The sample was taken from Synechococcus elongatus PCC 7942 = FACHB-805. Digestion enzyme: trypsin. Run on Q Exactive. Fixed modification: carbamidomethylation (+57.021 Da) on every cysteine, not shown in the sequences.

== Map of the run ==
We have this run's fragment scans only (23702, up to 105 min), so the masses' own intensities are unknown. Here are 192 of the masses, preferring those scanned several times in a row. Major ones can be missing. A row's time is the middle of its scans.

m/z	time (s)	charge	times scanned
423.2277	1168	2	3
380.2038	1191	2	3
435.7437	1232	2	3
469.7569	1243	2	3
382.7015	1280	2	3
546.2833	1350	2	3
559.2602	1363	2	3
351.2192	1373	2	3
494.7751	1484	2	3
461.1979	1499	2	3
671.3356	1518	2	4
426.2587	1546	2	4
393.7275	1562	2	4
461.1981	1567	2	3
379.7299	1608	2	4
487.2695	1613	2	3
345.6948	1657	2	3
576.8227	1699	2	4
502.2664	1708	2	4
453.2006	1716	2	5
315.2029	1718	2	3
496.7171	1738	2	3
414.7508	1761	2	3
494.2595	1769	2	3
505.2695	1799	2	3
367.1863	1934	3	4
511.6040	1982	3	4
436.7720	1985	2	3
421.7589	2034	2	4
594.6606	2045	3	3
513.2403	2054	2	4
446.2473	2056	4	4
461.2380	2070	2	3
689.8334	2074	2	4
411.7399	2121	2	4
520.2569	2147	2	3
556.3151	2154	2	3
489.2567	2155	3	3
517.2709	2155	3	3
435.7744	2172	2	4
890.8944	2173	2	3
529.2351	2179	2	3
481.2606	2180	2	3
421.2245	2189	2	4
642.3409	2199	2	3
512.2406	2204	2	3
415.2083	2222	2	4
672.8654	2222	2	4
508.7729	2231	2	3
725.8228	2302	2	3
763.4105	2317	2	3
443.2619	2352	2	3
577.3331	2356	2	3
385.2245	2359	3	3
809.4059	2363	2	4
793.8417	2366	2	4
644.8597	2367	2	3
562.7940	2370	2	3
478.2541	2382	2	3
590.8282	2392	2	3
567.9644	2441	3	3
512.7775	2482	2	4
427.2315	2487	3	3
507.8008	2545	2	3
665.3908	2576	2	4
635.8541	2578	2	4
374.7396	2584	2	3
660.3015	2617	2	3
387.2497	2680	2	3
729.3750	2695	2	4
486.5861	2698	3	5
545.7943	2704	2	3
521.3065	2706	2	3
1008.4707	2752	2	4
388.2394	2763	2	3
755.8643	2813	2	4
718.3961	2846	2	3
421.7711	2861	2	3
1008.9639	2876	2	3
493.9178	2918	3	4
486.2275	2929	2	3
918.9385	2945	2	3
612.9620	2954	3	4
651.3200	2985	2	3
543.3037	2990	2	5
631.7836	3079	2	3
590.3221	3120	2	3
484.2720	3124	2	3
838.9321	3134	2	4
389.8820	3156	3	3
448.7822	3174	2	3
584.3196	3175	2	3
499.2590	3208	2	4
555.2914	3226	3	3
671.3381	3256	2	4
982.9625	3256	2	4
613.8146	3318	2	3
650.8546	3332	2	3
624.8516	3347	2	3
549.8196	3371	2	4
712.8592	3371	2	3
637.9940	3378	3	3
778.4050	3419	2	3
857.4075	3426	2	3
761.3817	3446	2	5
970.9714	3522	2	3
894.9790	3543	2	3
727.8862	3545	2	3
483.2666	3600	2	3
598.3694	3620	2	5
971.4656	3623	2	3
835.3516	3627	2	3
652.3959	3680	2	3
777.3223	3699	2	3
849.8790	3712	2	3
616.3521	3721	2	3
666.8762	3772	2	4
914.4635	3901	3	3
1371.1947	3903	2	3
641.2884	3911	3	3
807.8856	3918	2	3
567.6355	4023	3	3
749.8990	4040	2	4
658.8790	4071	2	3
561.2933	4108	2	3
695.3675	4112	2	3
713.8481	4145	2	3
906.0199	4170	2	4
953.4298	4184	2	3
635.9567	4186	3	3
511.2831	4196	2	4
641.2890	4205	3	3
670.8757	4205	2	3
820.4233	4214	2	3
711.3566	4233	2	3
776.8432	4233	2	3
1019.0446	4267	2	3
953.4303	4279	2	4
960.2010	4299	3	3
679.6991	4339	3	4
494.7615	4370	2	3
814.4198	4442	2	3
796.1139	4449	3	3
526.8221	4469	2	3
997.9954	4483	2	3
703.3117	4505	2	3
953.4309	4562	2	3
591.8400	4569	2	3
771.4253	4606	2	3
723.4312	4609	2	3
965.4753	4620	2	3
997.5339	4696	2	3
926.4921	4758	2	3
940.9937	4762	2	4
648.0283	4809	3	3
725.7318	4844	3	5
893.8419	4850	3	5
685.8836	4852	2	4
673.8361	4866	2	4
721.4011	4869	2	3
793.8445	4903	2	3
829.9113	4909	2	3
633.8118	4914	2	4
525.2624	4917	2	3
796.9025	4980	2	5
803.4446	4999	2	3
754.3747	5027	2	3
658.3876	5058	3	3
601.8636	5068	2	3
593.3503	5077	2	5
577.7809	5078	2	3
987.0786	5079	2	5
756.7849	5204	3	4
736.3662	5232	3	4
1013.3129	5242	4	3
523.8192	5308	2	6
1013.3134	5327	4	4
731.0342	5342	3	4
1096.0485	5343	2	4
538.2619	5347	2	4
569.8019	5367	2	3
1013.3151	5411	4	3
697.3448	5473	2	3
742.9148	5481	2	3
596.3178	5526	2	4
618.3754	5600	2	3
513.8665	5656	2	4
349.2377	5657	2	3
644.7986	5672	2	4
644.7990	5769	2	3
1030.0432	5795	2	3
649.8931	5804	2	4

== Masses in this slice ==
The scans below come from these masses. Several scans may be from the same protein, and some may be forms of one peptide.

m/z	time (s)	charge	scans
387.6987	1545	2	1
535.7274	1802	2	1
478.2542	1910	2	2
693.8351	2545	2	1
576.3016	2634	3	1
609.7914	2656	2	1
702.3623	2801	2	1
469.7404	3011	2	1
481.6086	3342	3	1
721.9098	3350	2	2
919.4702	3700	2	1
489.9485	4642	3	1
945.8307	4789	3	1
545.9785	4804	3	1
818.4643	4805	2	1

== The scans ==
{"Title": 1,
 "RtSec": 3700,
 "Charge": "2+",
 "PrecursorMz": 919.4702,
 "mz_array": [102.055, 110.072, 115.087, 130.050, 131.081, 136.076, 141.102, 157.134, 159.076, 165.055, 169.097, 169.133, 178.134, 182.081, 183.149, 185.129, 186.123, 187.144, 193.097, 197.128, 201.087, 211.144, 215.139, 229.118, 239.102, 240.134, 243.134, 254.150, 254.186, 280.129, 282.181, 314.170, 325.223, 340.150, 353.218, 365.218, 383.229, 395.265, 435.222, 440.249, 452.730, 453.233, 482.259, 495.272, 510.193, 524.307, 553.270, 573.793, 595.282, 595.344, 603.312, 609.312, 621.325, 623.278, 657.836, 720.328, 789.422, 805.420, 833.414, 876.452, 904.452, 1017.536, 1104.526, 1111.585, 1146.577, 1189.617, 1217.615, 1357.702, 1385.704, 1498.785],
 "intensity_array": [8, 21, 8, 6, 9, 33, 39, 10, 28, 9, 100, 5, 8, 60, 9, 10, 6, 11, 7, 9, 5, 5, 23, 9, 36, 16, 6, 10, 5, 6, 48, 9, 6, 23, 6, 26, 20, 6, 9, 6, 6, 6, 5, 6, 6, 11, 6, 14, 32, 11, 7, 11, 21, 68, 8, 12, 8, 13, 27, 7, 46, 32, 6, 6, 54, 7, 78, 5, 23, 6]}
Best candidate: LDAEGHPIAIEAPALTGY
Est. probability: 99%
From: Uncharacterized protein (Synpcc7942_0100, Q31S37)
Identified fragments: 102.06 -> immonium E; 110.07 -> immonium H; 131.08 -> TG-CO internal; 136.08 -> immonium Y; 141.10 -> AP-CO internal; 157.13 -> IA-CO internal; 159.08 -> TG internal; 169.10 -> AP internal; 182.08 -> y1; 183.15 -> PI-CO internal; 185.13 -> IA internal; 187.14 -> LT-CO internal; 197.13 -> LT-H2O internal; 201.09 -> AE internal; 211.14 -> PI internal; 215.14 -> LT internal; 229.12 -> b2; 239.10 -> y2; 240.13 -> APA internal; 243.13 -> IE internal; 282.18 -> PIA internal; 314.17 -> AIE internal; 340.15 -> y3; 353.22 -> APAL internal; 383.23 -> PALT internal; 395.27 -> PIAI internal; 435.22 -> y4-H2O; 440.25 -> PALTG internal; 452.73 -> b9^2+; 453.23 -> y4; 524.31 -> PIAIE internal; 573.79 -> b11^2+; 595.28 -> a6; 595.34 -> PIAIEA internal; 603.31 -> y6-H2O; 609.31 -> b12^2+; 621.33 -> y6; 623.28 -> b6; 657.84 -> b13^2+; 720.33 -> b7; 805.42 -> y16^2+; 833.41 -> b8; 876.45 -> a9; 904.45 -> b9; 1017.54 -> b10; 1146.58 -> b11; 1189.62 -> a12; 1217.62 -> b12; 1357.70 -> a14; 1385.70 -> b14; 1498.79 -> b15

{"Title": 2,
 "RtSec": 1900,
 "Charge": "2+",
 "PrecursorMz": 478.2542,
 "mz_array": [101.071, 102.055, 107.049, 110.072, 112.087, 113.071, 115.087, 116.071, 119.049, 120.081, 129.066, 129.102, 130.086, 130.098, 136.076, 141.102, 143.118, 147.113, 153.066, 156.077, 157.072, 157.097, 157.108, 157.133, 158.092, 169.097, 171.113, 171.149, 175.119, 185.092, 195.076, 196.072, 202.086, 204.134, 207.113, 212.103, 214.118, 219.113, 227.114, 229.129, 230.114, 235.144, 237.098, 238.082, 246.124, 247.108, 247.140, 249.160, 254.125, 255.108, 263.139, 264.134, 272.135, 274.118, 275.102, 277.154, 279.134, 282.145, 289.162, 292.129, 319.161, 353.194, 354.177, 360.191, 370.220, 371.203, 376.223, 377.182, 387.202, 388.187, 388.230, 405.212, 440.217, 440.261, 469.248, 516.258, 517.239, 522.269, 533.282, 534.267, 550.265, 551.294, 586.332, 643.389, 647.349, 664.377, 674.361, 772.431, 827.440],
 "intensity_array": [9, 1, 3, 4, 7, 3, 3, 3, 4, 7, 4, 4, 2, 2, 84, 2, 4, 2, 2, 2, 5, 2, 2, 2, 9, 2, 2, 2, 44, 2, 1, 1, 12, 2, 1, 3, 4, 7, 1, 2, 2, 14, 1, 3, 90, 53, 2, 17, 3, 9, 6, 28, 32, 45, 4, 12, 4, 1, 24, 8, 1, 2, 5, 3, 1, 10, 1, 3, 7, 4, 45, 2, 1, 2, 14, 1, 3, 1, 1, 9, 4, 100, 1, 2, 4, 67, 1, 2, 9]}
Best candidate: QYIYVNR
Est. probability: 99%
From: Uncharacterized protein (Synpcc7942_0100, Q31S37)
Identified fragments: 101.07 -> a1; 112.09 -> immonium R-NH3; 136.08 -> immonium Y; 157.11 -> y1-H2O; 158.09 -> y1-NH3; 175.12 -> y1; 214.12 -> VN internal; 235.14 -> YV-CO internal; 249.16 -> YI-CO internal; 263.14 -> YV internal; 264.13 -> a2; 272.14 -> y2-NH3; 274.12 -> b2-H2O; 275.10 -> b2-NH3; 277.15 -> YI internal; 289.16 -> y2; 292.13 -> b2; 370.22 -> y3-H2O; 371.20 -> y3-NH3; 376.22 -> IYV internal; 377.18 -> YVN internal; 387.20 -> b3-H2O; 388.19 -> b3-NH3; 388.23 -> y3; 405.21 -> b3; 440.22 -> YIY internal; 469.25 -> precursor-H2O^2+; 533.28 -> y4-H2O; 534.27 -> y4-NH3; 550.27 -> b4-H2O; 551.29 -> y4; 647.35 -> y5-NH3; 664.38 -> y5; 827.44 -> y6

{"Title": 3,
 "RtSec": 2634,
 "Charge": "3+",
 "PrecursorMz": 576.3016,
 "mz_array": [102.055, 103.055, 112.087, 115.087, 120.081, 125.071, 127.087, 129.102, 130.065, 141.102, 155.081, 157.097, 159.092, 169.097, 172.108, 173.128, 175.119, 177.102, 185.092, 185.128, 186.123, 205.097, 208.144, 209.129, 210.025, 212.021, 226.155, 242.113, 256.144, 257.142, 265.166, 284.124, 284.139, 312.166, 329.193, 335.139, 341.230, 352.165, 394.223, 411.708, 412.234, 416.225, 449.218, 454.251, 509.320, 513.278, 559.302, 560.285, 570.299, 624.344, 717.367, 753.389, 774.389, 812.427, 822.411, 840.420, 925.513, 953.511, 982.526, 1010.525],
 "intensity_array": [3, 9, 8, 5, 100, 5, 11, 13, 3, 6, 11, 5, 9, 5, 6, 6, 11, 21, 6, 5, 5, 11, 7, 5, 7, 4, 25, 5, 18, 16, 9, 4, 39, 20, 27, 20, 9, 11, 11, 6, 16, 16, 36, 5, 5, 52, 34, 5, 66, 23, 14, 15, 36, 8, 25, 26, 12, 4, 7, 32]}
Best candidate: ALRPADESLGFGPSPGR
Est. probability: 99%
From: Uncharacterized protein (Synpcc7942_0100, Q31S37)
Identified fragments: 102.06 -> immonium E; 112.09 -> immonium R-NH3; 120.08 -> immonium F; 127.09 -> GP-CO internal; 141.10 -> PA-CO internal; 155.08 -> GP internal; 157.10 -> PS-CO internal; 169.10 -> PA internal; 175.12 -> y1; 177.10 -> GF-CO internal; 185.09 -> PS internal; 185.13 -> b2; 205.10 -> GF internal; 242.11 -> GPS internal; 257.14 -> y5^2+; 284.12 -> PAD internal; 312.17 -> y3-NH3; 329.19 -> y3; 341.23 -> b3; 411.71 -> b8-H2O^2+; 416.23 -> y4; 509.32 -> b5; 513.28 -> y5; 570.30 -> y6; 624.34 -> b6; 717.37 -> y7; 753.39 -> b7; 774.39 -> y8; 812.43 -> a8; 822.41 -> b8-H2O; 840.42 -> b8; 925.51 -> a9; 953.51 -> b9; 982.53 -> a10; 1010.53 -> b10

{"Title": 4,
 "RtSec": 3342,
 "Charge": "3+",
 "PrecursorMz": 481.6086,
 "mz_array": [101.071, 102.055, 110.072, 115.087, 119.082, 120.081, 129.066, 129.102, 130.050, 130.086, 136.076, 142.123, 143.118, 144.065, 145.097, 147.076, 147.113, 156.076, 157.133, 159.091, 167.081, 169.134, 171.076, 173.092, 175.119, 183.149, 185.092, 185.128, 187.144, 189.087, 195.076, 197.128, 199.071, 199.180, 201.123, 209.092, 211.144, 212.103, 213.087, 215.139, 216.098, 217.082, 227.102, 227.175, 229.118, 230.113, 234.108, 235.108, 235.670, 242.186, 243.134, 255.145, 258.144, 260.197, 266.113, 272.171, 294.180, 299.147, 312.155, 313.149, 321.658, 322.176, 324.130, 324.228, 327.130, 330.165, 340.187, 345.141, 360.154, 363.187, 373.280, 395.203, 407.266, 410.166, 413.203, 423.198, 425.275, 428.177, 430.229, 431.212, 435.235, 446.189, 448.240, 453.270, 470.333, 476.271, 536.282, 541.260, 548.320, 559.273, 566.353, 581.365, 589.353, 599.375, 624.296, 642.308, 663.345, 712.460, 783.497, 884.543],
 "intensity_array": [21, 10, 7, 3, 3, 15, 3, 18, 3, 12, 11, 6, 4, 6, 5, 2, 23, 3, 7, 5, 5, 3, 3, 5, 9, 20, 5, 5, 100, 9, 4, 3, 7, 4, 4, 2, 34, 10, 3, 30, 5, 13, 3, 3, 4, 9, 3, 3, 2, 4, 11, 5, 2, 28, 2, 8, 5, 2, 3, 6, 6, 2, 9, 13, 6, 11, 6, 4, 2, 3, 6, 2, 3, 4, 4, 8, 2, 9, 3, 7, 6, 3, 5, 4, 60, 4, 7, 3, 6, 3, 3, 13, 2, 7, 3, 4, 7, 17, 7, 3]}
Best candidate: TIDTQTALEPLLK
Est. probability: 99%
From: Uncharacterized protein (Synpcc7942_0100, Q31S37)
Identified fragments: 101.07 -> immonium Q; 102.06 -> immonium E; 129.10 -> y1-H2O; 130.09 -> y1-NH3; 145.10 -> TA-CO internal; 147.11 -> y1; 157.13 -> AL-CO internal; 173.09 -> TA internal; 183.15 -> PL-CO internal; 185.13 -> AL internal; 187.14 -> y3^2+; 189.09 -> DT-CO internal; 197.13 -> b2-H2O; 199.07 -> DT-H2O internal; 199.18 -> LL-CO internal; 201.12 -> ID-CO internal; 209.09 -> EP-H2O internal; 211.14 -> PL internal; 212.10 -> TQ-H2O internal; 215.14 -> b2; 217.08 -> DT internal; 227.10 -> EP internal; 227.18 -> LL internal; 229.12 -> ID internal; 230.11 -> TQ internal; 235.67 -> y4^2+; 242.19 -> y2-H2O; 243.13 -> LE internal; 260.20 -> y2; 312.16 -> b3-H2O; 322.18 -> LEP-H2O internal; 324.23 -> PLL internal; 327.13 -> DTQ-H2O internal; 330.17 -> b3; 340.19 -> LEP internal; 345.14 -> DTQ internal; 373.28 -> y3; 413.20 -> b4-H2O; 431.21 -> b4; 446.19 -> DTQT internal; 453.27 -> LEPL internal; 470.33 -> y4; 541.26 -> b5-H2O; 548.32 -> y10-H2O^2+; 559.27 -> b5; 581.37 -> y5-H2O; 599.38 -> y5; 642.31 -> b6-H2O; 712.46 -> y6; 783.50 -> y7; 884.54 -> y8

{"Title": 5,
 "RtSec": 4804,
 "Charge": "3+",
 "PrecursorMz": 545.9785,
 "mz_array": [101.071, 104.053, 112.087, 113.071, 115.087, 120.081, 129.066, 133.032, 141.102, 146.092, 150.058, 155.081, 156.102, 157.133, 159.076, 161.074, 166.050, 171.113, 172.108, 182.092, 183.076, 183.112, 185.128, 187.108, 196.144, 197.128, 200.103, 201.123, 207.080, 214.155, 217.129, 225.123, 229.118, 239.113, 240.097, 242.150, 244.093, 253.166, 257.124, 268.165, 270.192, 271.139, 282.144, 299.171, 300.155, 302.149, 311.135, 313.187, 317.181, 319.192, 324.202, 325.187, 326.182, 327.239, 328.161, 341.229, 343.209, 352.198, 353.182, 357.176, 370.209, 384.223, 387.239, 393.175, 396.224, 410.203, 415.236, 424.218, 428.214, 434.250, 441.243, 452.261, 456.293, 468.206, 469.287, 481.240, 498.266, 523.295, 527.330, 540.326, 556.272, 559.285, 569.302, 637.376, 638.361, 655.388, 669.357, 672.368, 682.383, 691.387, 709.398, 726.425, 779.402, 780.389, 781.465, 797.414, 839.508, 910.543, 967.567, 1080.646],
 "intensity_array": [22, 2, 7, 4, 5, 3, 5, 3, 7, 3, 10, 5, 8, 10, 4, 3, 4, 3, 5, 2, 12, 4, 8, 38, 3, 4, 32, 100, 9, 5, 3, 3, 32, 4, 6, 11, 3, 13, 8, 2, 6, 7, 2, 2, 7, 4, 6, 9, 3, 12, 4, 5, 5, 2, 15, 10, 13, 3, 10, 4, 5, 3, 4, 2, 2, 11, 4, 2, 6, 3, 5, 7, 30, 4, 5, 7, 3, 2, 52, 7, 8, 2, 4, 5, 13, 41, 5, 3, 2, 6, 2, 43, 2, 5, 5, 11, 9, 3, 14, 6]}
Best candidate: DIAQQLGAIAQALRPA
Est. probability: 99%
From: Uncharacterized protein (Synpcc7942_0100, Q31S37)
Identified fragments: 101.07 -> immonium Q; 112.09 -> immonium R-NH3; 129.07 -> GA internal; 157.13 -> IA-CO internal; 171.11 -> LG internal; 172.11 -> y3^2+; 185.13 -> IA internal; 187.11 -> y2; 200.10 -> AQ internal; 201.12 -> a2; 214.16 -> QL-CO internal; 229.12 -> b2; 242.15 -> QL internal; 257.12 -> QQ internal; 270.19 -> LR internal; 271.14 -> AQA internal; 282.14 -> b3-H2O; 299.17 -> QLG internal; 300.16 -> b3; 313.19 -> IAQ internal; 326.18 -> y3-NH3; 328.16 -> AQQ internal; 341.23 -> ALR internal; 343.21 -> y3; 370.21 -> QQL internal; 384.22 -> AIAQ internal; 410.20 -> b4-H2O; 428.21 -> b4; 441.24 -> IAQQ internal; 456.29 -> y4; 469.29 -> QALR internal; 527.33 -> y5; 556.27 -> b5; 638.36 -> y6-NH3; 655.39 -> y6; 669.36 -> b6; 709.40 -> y7-NH3; 726.43 -> y7; 779.40 -> b8-H2O; 780.39 -> b8-NH3; 797.41 -> b8; 839.51 -> y8; 910.54 -> y9; 967.57 -> y10; 1080.65 -> y11

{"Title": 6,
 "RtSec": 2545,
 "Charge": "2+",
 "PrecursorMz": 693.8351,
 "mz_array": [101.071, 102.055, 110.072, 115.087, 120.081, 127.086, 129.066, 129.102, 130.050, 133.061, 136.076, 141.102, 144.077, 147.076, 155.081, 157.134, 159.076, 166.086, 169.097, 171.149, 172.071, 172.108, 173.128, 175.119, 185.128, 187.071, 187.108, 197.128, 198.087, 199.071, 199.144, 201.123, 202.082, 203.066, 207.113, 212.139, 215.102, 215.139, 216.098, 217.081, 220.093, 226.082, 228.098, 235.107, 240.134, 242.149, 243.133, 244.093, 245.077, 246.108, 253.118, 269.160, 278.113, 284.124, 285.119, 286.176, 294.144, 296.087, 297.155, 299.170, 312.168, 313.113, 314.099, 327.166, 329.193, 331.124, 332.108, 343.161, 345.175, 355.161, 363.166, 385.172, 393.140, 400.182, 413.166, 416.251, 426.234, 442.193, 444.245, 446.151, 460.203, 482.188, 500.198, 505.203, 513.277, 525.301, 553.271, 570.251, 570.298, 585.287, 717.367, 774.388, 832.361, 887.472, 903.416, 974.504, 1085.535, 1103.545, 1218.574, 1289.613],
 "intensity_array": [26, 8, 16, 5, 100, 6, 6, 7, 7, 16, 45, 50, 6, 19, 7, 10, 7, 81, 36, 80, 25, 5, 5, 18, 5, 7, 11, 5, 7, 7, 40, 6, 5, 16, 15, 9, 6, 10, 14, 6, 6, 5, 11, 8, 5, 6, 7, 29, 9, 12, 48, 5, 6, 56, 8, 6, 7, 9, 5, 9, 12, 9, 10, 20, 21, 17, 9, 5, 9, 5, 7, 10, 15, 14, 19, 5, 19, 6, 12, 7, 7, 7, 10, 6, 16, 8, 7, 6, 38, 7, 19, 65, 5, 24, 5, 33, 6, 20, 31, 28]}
Compared with scan 3, this peptide measures about 340.23 Da lighter. Shared peaks include that scan's y1, y3, y5, y6, y7 and y8. Shifted by that mass: scan 3's b5 to 169.10 (b2 here), b6 to 284.12 (b3 here), b7 to 413.17 (b4 here), b8 to 500.20 (b5 here).
Best candidate: PADESLGFGPSPGR
Est. probability: 99%
From: Uncharacterized protein (Synpcc7942_0100, Q31S37)
Identified fragments: 102.06 -> immonium E; 120.08 -> immonium F; 141.10 -> a2; 169.10 -> b2; 175.12 -> y1; 284.12 -> b3; 312.17 -> y3-NH3; 314.10 -> DES-H2O internal; 329.19 -> y3; 332.11 -> DES internal; 385.17 -> a4; 413.17 -> b4; 482.19 -> b5-H2O; 500.20 -> b5; 513.28 -> y5; 553.27 -> y6-NH3; 570.30 -> y6; 717.37 -> y7; 774.39 -> y8; 887.47 -> y9; 974.50 -> y10; 1085.54 -> y11-H2O; 1103.55 -> y11; 1218.57 -> y12; 1289.61 -> y13

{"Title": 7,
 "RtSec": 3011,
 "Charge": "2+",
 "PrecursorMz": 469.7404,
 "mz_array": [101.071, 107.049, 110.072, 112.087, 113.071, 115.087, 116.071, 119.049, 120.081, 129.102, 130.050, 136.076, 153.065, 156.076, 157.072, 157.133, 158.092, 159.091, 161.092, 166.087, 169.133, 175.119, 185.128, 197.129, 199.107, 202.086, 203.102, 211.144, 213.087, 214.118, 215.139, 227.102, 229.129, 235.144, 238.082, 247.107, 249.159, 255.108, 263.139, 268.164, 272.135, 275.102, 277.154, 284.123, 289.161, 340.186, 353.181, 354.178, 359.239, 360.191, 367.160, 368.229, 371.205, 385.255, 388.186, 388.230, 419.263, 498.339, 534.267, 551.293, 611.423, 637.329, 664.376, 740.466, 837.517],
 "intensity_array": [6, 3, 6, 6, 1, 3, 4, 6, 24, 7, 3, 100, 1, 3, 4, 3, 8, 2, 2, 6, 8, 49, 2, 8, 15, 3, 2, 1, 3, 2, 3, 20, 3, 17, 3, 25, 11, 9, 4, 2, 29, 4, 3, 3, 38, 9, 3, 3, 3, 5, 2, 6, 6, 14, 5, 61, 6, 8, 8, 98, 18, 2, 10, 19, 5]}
Relative to scan 2, the neutral mass is about 17.03 Da lighter. Shared peaks include scan 2's y1, y2, y3, y4 and y5. Moved by the same mass: scan 2's b2 to 275.10, b3 to 388.19.
Best candidate: [Gln->pyro-Glu]-QYIYVNR
Est. probability: 99%
From: Uncharacterized protein (Synpcc7942_0100, Q31S37)
Identified fragments: 101.07 -> immonium Q; 112.09 -> immonium R-NH3; 136.08 -> immonium Y; 158.09 -> y1-NH3; 175.12 -> y1; 214.12 -> VN internal; 235.14 -> YV-CO internal; 247.11 -> a2; 249.16 -> YI-CO internal; 263.14 -> YV internal; 272.14 -> y2-NH3; 275.10 -> b2; 277.15 -> YI internal; 289.16 -> y2; 360.19 -> a3; 371.21 -> y3-NH3; 388.19 -> b3; 388.23 -> y3; 534.27 -> y4-NH3; 551.29 -> y4; 664.38 -> y5

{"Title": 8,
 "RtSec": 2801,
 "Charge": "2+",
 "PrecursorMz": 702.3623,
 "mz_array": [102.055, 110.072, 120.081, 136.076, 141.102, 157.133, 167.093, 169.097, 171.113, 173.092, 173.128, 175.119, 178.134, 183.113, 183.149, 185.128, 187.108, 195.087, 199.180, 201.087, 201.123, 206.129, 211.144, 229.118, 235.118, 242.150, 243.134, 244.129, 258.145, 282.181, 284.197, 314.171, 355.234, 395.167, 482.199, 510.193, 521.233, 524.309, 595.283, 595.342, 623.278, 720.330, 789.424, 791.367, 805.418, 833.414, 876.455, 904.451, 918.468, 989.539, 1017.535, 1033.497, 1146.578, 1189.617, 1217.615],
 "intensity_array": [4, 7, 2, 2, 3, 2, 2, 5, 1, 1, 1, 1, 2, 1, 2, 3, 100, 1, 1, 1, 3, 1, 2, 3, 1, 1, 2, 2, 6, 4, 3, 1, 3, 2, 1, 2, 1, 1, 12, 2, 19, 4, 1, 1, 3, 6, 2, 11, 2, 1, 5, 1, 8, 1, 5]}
Against scan 1, the neutral mass is about 434.22 Da lighter. Recurring here: scan 1's b2, b6, b7, b8, b9, b10, b11 and b12. Moved by the same mass: that scan's y6 to 187.11 (y2 here).
Best candidate: LDAEGHPIAIEAPA
Est. probability: 99%
From: Uncharacterized protein (Synpcc7942_0100, Q31S37)
Identified fragments: 102.06 -> immonium E; 110.07 -> immonium H; 157.13 -> IA-CO internal; 167.09 -> GH-CO internal; 169.10 -> y2-H2O; 173.09 -> AE-CO internal; 183.15 -> PI-CO internal; 185.13 -> IA internal; 187.11 -> y2; 195.09 -> GH internal; 201.09 -> AE internal; 201.12 -> a2; 211.14 -> PI internal; 229.12 -> b2; 235.12 -> HP internal; 243.13 -> IE internal; 258.15 -> y3; 282.18 -> PIA internal; 314.17 -> AIE internal; 395.17 -> AEGH internal; 524.31 -> PIAIE internal; 595.28 -> a6; 595.34 -> PIAIEA internal; 623.28 -> b6; 720.33 -> b7; 805.42 -> a8; 833.41 -> b8; 876.46 -> a9; 904.45 -> b9; 989.54 -> a10; 1017.54 -> b10; 1146.58 -> b11; 1189.62 -> a12; 1217.62 -> b12

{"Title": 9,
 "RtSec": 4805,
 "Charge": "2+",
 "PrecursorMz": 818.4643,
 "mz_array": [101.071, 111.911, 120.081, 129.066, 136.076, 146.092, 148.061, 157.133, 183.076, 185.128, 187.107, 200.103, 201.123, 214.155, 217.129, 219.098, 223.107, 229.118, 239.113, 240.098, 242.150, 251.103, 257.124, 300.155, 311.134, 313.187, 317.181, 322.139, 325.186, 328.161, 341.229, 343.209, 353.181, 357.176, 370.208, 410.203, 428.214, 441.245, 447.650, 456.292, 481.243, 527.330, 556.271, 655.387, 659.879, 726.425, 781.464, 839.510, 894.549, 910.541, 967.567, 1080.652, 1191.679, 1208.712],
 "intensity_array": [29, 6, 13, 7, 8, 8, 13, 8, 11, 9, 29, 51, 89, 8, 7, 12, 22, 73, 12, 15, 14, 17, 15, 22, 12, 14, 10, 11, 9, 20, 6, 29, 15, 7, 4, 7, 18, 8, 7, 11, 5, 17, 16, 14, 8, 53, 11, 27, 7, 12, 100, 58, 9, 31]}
The same neutral mass as scan 5, at another charge and at about the same time. Recurring here: scan 5's y4, y5, y6, y7, y8, y9, y10 and y11.
Best candidate: DIAQQLGAIAQALRPA
Est. probability: 99%
From: Uncharacterized protein (Synpcc7942_0100, Q31S37)
Identified fragments: 101.07 -> immonium Q; 129.07 -> GA internal; 157.13 -> IA-CO internal; 185.13 -> IA internal; 187.11 -> y2; 200.10 -> AQ internal; 201.12 -> a2; 214.16 -> QL-CO internal; 229.12 -> b2; 242.15 -> QL internal; 257.12 -> QQ internal; 300.16 -> b3; 313.19 -> IAQ internal; 328.16 -> AQQ internal; 341.23 -> ALR internal; 343.21 -> y3; 370.21 -> QQL internal; 410.20 -> b4-H2O; 428.21 -> b4; 441.25 -> IAQQ internal; 456.29 -> y4; 527.33 -> y5; 556.27 -> b5; 655.39 -> y6; 726.43 -> y7; 839.51 -> y8; 910.54 -> y9; 967.57 -> y10; 1080.65 -> y11; 1191.68 -> y12-NH3; 1208.71 -> y12

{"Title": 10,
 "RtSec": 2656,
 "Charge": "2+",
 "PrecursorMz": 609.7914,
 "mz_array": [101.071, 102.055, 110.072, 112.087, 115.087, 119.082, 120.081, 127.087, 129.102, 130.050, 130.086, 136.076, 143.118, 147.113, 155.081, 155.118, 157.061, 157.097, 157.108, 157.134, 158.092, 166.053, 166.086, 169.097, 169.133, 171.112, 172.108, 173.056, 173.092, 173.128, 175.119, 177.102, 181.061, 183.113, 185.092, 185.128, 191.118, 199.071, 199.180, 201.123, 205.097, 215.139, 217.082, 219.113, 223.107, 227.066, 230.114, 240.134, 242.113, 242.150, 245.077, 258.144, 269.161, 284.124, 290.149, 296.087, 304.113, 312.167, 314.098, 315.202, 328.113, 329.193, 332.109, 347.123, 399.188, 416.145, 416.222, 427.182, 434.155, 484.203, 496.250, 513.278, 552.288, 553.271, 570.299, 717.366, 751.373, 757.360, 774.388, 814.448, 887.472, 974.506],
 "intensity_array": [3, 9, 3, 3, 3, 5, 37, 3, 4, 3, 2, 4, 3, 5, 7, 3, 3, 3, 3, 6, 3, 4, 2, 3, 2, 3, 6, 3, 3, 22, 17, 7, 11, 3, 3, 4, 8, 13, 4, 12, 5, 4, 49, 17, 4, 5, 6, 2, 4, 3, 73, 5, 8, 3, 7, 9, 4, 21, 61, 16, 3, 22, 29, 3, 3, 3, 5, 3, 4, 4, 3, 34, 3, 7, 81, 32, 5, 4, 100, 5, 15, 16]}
Compared with scan 6, this peptide measures about 168.09 Da lighter. The peaks in common include that scan's y1, y3, y5, y6, y7, y8, y9 and y10. Shifted by that mass: that scan's b4 to 245.08 (b2 here), b5 to 332.11 (b3 here).
Best candidate: DESLGFGPSPGR
Est. probability: 99%
From: Uncharacterized protein (Synpcc7942_0100, Q31S37)
Identified fragments: 102.06 -> immonium E; 112.09 -> immonium R-NH3; 120.08 -> immonium F; 127.09 -> GP-CO internal; 143.12 -> LG-CO internal; 155.08 -> GP internal; 157.10 -> PS-CO internal; 157.11 -> y1-H2O; 158.09 -> y1-NH3; 171.11 -> LG internal; 173.13 -> SL-CO internal; 175.12 -> y1; 177.10 -> GF-CO internal; 183.11 -> SL-H2O internal; 185.09 -> PS internal; 201.12 -> SL internal; 205.10 -> GF internal; 217.08 -> a2; 227.07 -> b2-H2O; 240.13 -> SLG-H2O internal; 242.11 -> GPS internal; 245.08 -> b2; 258.14 -> SLG internal; 304.11 -> a3; 312.17 -> y3-NH3; 314.10 -> b3-H2O; 329.19 -> y3; 332.11 -> b3; 416.22 -> y4; 427.18 -> b4-H2O; 484.20 -> b5-H2O; 496.25 -> y5-NH3; 513.28 -> y5; 553.27 -> y6-NH3; 570.30 -> y6; 717.37 -> y7; 757.36 -> y8-NH3; 774.39 -> y8; 887.47 -> y9; 974.51 -> y10

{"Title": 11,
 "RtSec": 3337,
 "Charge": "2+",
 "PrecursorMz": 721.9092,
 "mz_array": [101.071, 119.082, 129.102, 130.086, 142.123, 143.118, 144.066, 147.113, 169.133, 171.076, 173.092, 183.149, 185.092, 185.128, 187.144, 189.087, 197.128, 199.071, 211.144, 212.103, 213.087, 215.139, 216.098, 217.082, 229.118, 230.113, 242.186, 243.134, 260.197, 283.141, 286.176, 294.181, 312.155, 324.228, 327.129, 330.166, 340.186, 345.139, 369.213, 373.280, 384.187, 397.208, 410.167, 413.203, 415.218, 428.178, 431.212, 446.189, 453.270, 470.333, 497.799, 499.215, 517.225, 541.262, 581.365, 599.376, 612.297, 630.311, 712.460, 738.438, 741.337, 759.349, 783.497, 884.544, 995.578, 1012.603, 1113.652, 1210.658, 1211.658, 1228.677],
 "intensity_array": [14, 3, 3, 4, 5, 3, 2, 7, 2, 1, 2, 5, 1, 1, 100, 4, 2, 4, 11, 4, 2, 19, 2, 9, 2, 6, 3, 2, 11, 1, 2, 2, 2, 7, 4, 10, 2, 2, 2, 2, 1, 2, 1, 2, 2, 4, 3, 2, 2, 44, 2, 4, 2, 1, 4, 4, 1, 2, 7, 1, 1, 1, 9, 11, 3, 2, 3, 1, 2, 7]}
The same neutral mass as scan 4, in a different charge state and at about the same time. Recurring here: that scan's y1, y2, y3, y4, y5, y6, y7 and y8.
Best candidate: TIDTQTALEPLLK
Est. probability: 99%
From: Uncharacterized protein (Synpcc7942_0100, Q31S37)
Identified fragments: 101.07 -> immonium Q; 129.10 -> y1-H2O; 130.09 -> y1-NH3; 147.11 -> y1; 173.09 -> TA internal; 183.15 -> PL-CO internal; 185.13 -> AL internal; 187.14 -> a2; 189.09 -> DT-CO internal; 197.13 -> b2-H2O; 199.07 -> DT-H2O internal; 211.14 -> PL internal; 212.10 -> TQ-H2O internal; 215.14 -> b2; 217.08 -> DT internal; 229.12 -> ID internal; 230.11 -> TQ internal; 242.19 -> y2-H2O; 243.13 -> LE internal; 260.20 -> y2; 286.18 -> TAL internal; 312.16 -> b3-H2O; 324.23 -> PLL internal; 327.13 -> DTQ-H2O internal; 330.17 -> b3; 340.19 -> LEP internal; 345.14 -> DTQ internal; 373.28 -> y3; 413.20 -> b4-H2O; 415.22 -> TALE internal; 431.21 -> b4; 446.19 -> DTQT internal; 453.27 -> LEPL internal; 470.33 -> y4; 497.80 -> y9-H2O^2+; 541.26 -> b5-H2O; 581.37 -> y5-H2O; 599.38 -> y5; 712.46 -> y6; 783.50 -> y7; 884.54 -> y8; 995.58 -> y9-NH3; 1012.60 -> y9; 1113.65 -> y10; 1210.66 -> y11-H2O; 1211.66 -> y11-NH3; 1228.68 -> y11

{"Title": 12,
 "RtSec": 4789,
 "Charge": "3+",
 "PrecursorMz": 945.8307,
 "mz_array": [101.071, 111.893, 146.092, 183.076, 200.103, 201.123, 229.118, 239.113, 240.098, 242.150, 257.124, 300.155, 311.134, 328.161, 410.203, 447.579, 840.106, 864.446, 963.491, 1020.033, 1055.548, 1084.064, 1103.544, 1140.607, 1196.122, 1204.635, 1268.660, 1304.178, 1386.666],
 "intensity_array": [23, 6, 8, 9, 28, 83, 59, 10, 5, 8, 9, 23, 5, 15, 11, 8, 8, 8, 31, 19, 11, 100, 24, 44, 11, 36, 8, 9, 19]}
Compared with scan 9, the neutral mass is about 1199.56 Da heavier. Recurring here: scan 9's b2 and b3. Moved by the same mass: scan 9's y2 to 1386.67 (y14 here).
Best candidate: DIAQQLGAIAQALRPADESLGFGPSPGR
Est. probability: 90%
From: Uncharacterized protein (Synpcc7942_0100, Q31S37)
Identified fragments: 101.07 -> immonium Q; 200.10 -> y4-NH3^2+; 201.12 -> a2; 229.12 -> b2; 242.15 -> QL internal; 257.12 -> QQ internal; 300.16 -> b3; 328.16 -> AQQ internal; 410.20 -> b4-H2O; 963.49 -> y19^2+; 1020.03 -> y20^2+; 1055.55 -> y21^2+; 1084.06 -> y22^2+; 1103.54 -> y11; 1140.61 -> y23^2+; 1196.12 -> y24-NH3^2+; 1204.64 -> y24^2+; 1268.66 -> y25^2+; 1304.18 -> y26^2+; 1386.67 -> y14

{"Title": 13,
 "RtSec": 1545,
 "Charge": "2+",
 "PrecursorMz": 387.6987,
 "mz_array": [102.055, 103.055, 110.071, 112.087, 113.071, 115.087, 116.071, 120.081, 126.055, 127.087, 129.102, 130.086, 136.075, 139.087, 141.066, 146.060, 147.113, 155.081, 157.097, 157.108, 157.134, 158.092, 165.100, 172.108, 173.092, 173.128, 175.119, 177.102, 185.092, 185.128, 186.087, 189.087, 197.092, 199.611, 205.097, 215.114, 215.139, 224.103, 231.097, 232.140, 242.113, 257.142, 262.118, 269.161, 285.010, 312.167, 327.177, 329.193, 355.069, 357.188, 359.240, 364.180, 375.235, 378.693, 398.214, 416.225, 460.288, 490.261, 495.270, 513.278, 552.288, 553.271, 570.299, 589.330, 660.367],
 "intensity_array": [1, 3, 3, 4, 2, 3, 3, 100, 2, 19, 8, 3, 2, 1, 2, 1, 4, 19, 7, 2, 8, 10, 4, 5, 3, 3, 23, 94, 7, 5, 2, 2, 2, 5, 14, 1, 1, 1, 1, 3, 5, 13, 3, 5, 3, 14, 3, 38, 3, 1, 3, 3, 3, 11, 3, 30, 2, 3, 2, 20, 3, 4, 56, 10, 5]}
Relative to scan 10, this peptide measures about 444.19 Da lighter. Shared peaks include that scan's y1, y3, y4, y5 and y6.
Best candidate: GFGPSPGR
Est. probability: 99%
From: Uncharacterized protein (Synpcc7942_0100, Q31S37)
Identified fragments: 112.09 -> immonium R-NH3; 120.08 -> immonium F; 127.09 -> GP-CO internal; 155.08 -> GP internal; 157.10 -> PS-CO internal; 157.11 -> y1-H2O; 158.09 -> y1-NH3; 175.12 -> y1; 177.10 -> a2; 185.09 -> PS internal; 199.61 -> y4-H2O^2+; 205.10 -> b2; 215.11 -> y2-NH3; 224.10 -> GPS-H2O internal; 232.14 -> y2; 242.11 -> GPS internal; 257.14 -> y5^2+; 262.12 -> b3; 312.17 -> y3-NH3; 329.19 -> y3; 378.69 -> precursor-H2O^2+; 398.21 -> y4-H2O; 416.23 -> y4; 495.27 -> y5-H2O; 513.28 -> y5; 552.29 -> y6-H2O; 553.27 -> y6-NH3; 570.30 -> y6

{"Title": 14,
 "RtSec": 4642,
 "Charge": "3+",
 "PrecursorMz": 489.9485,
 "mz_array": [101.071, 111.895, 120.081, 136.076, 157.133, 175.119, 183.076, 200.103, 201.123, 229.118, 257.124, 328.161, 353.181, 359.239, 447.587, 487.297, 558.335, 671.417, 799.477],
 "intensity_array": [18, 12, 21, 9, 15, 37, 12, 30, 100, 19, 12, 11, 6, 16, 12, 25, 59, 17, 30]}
Compared with scan 5, this peptide measures about 168.09 Da lighter. The peaks in common include scan 5's b2. Moved by the same mass: that scan's y3 to 175.12 (y1 here), y5 to 359.24 (y3 here), y6 to 487.30 (y4 here), y7 to 558.34 (y5 here), y8 to 671.42 (y6 here).
Best candidate: DIAQQLGAIAQALR
Est. probability: 99%
From: Uncharacterized protein (Synpcc7942_0100, Q31S37)
Identified fragments: 101.07 -> immonium Q; 175.12 -> y1; 200.10 -> AQ internal; 201.12 -> a2; 229.12 -> b2; 257.12 -> QQ internal; 328.16 -> AQQ internal; 359.24 -> y3; 487.30 -> y4; 558.34 -> y5; 671.42 -> y6; 799.48 -> y8

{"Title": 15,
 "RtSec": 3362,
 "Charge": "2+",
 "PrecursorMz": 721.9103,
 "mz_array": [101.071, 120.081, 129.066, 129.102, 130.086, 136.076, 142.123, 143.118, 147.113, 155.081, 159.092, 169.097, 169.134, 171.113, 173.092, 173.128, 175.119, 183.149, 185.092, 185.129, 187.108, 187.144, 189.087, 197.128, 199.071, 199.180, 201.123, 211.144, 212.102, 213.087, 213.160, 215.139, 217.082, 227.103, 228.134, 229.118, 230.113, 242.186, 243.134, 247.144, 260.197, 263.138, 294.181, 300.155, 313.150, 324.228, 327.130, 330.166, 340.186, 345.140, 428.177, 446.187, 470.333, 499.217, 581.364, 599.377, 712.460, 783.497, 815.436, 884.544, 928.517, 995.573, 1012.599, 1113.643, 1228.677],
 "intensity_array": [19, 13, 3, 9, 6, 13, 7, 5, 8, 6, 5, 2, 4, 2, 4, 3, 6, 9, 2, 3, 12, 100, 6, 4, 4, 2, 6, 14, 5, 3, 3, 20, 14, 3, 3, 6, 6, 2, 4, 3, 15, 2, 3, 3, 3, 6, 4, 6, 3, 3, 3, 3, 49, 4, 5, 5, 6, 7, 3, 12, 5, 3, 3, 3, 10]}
Same neutral mass as scan 4, in a different charge state and at about the same time. Recurring here: scan 4's b3, y1, y2, y4, y5, y6, y7 and y8.
Best candidate: TIDTQTALEPLLK
Est. probability: 99%
From: Uncharacterized protein (Synpcc7942_0100, Q31S37)
Identified fragments: 101.07 -> immonium Q; 129.10 -> y1-H2O; 130.09 -> y1-NH3; 147.11 -> y1; 155.08 -> TA-H2O internal; 173.09 -> TA internal; 183.15 -> PL-CO internal; 185.13 -> AL internal; 187.14 -> a2; 189.09 -> DT-CO internal; 197.13 -> b2-H2O; 199.07 -> DT-H2O internal; 201.12 -> ID-CO internal; 211.14 -> PL internal; 212.10 -> TQ-H2O internal; 215.14 -> b2; 217.08 -> DT internal; 227.10 -> EP internal; 229.12 -> ID internal; 230.11 -> TQ internal; 242.19 -> y2-H2O; 243.13 -> LE internal; 260.20 -> y2; 324.23 -> PLL internal; 327.13 -> DTQ-H2O internal; 330.17 -> b3; 340.19 -> LEP internal; 345.14 -> DTQ internal; 446.19 -> DTQT internal; 470.33 -> y4; 581.36 -> y5-H2O; 599.38 -> y5; 712.46 -> y6; 783.50 -> y7; 884.54 -> y8; 995.57 -> y9-NH3; 1012.60 -> y9; 1113.64 -> y10; 1228.68 -> y11

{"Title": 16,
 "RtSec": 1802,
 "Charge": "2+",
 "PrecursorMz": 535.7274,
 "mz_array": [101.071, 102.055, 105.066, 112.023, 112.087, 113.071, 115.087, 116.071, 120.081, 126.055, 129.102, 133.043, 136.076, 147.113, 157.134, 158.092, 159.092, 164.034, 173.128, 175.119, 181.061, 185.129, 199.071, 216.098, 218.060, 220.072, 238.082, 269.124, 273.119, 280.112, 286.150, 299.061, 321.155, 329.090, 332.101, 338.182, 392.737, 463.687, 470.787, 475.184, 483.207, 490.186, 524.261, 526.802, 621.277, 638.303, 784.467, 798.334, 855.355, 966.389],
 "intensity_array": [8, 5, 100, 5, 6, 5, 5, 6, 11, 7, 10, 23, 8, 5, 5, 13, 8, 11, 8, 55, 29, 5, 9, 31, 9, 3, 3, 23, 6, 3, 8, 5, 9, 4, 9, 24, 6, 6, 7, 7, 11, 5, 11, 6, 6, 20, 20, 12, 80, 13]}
Best candidate: SQGCNWYR
Est. probability: 99%
From: Uncharacterized protein (Synpcc7942_0100, Q31S37)
Identified fragments: 101.07 -> immonium Q; 112.09 -> immonium R-NH3; 133.04 -> immonium C(cam); 136.08 -> immonium Y; 158.09 -> y1-NH3; 159.09 -> immonium W; 175.12 -> y1; 199.07 -> b2-NH3; 216.10 -> b2; 218.06 -> GC internal; 273.12 -> b3; 321.16 -> y2-NH3; 332.10 -> GCN internal; 338.18 -> y2; 524.26 -> y3; 621.28 -> y4-NH3; 638.30 -> y4; 798.33 -> y5; 855.36 -> y6; 966.39 -> y7-NH3

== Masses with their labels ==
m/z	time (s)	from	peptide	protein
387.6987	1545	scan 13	GFGPSPGR	Uncharacterized protein (Q31S37)
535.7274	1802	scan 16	SQGCNWYR	Uncharacterized protein (Q31S37)
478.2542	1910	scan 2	QYIYVNR	Uncharacterized protein (Q31S37)
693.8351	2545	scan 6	PADESLGFGPSPGR	Uncharacterized protein (Q31S37)
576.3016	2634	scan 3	ALRPADESLGFGPSPGR	Uncharacterized protein (Q31S37)
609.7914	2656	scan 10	DESLGFGPSPGR	Uncharacterized protein (Q31S37)
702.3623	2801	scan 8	LDAEGHPIAIEAPA	Uncharacterized protein (Q31S37)
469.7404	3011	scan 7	[Gln->pyro-Glu]-QYIYVNR	Uncharacterized protein (Q31S37)
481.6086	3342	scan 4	TIDTQTALEPLLK	Uncharacterized protein (Q31S37)
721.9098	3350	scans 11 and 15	TIDTQTALEPLLK	Uncharacterized protein (Q31S37)
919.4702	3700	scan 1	LDAEGHPIAIEAPALTGY	Uncharacterized protein (Q31S37)
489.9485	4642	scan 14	DIAQQLGAIAQALR	Uncharacterized protein (Q31S37)
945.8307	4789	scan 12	DIAQQLGAIAQALRPADESLGFGPSPGR	Uncharacterized protein (Q31S37)
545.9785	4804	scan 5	DIAQQLGAIAQALRPA	Uncharacterized protein (Q31S37)
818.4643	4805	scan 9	DIAQQLGAIAQALRPA	Uncharacterized protein (Q31S37)

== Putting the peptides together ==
- Scans 1, 2, 3, 4, 5, 6, 7, 8, 9, 10, 11, 12, 13, 14, 15 and 16: 12 peptides of Uncharacterized protein (Synpcc7942_0100, Q31S37). These scans cover residues 2-75 of its 184 residues.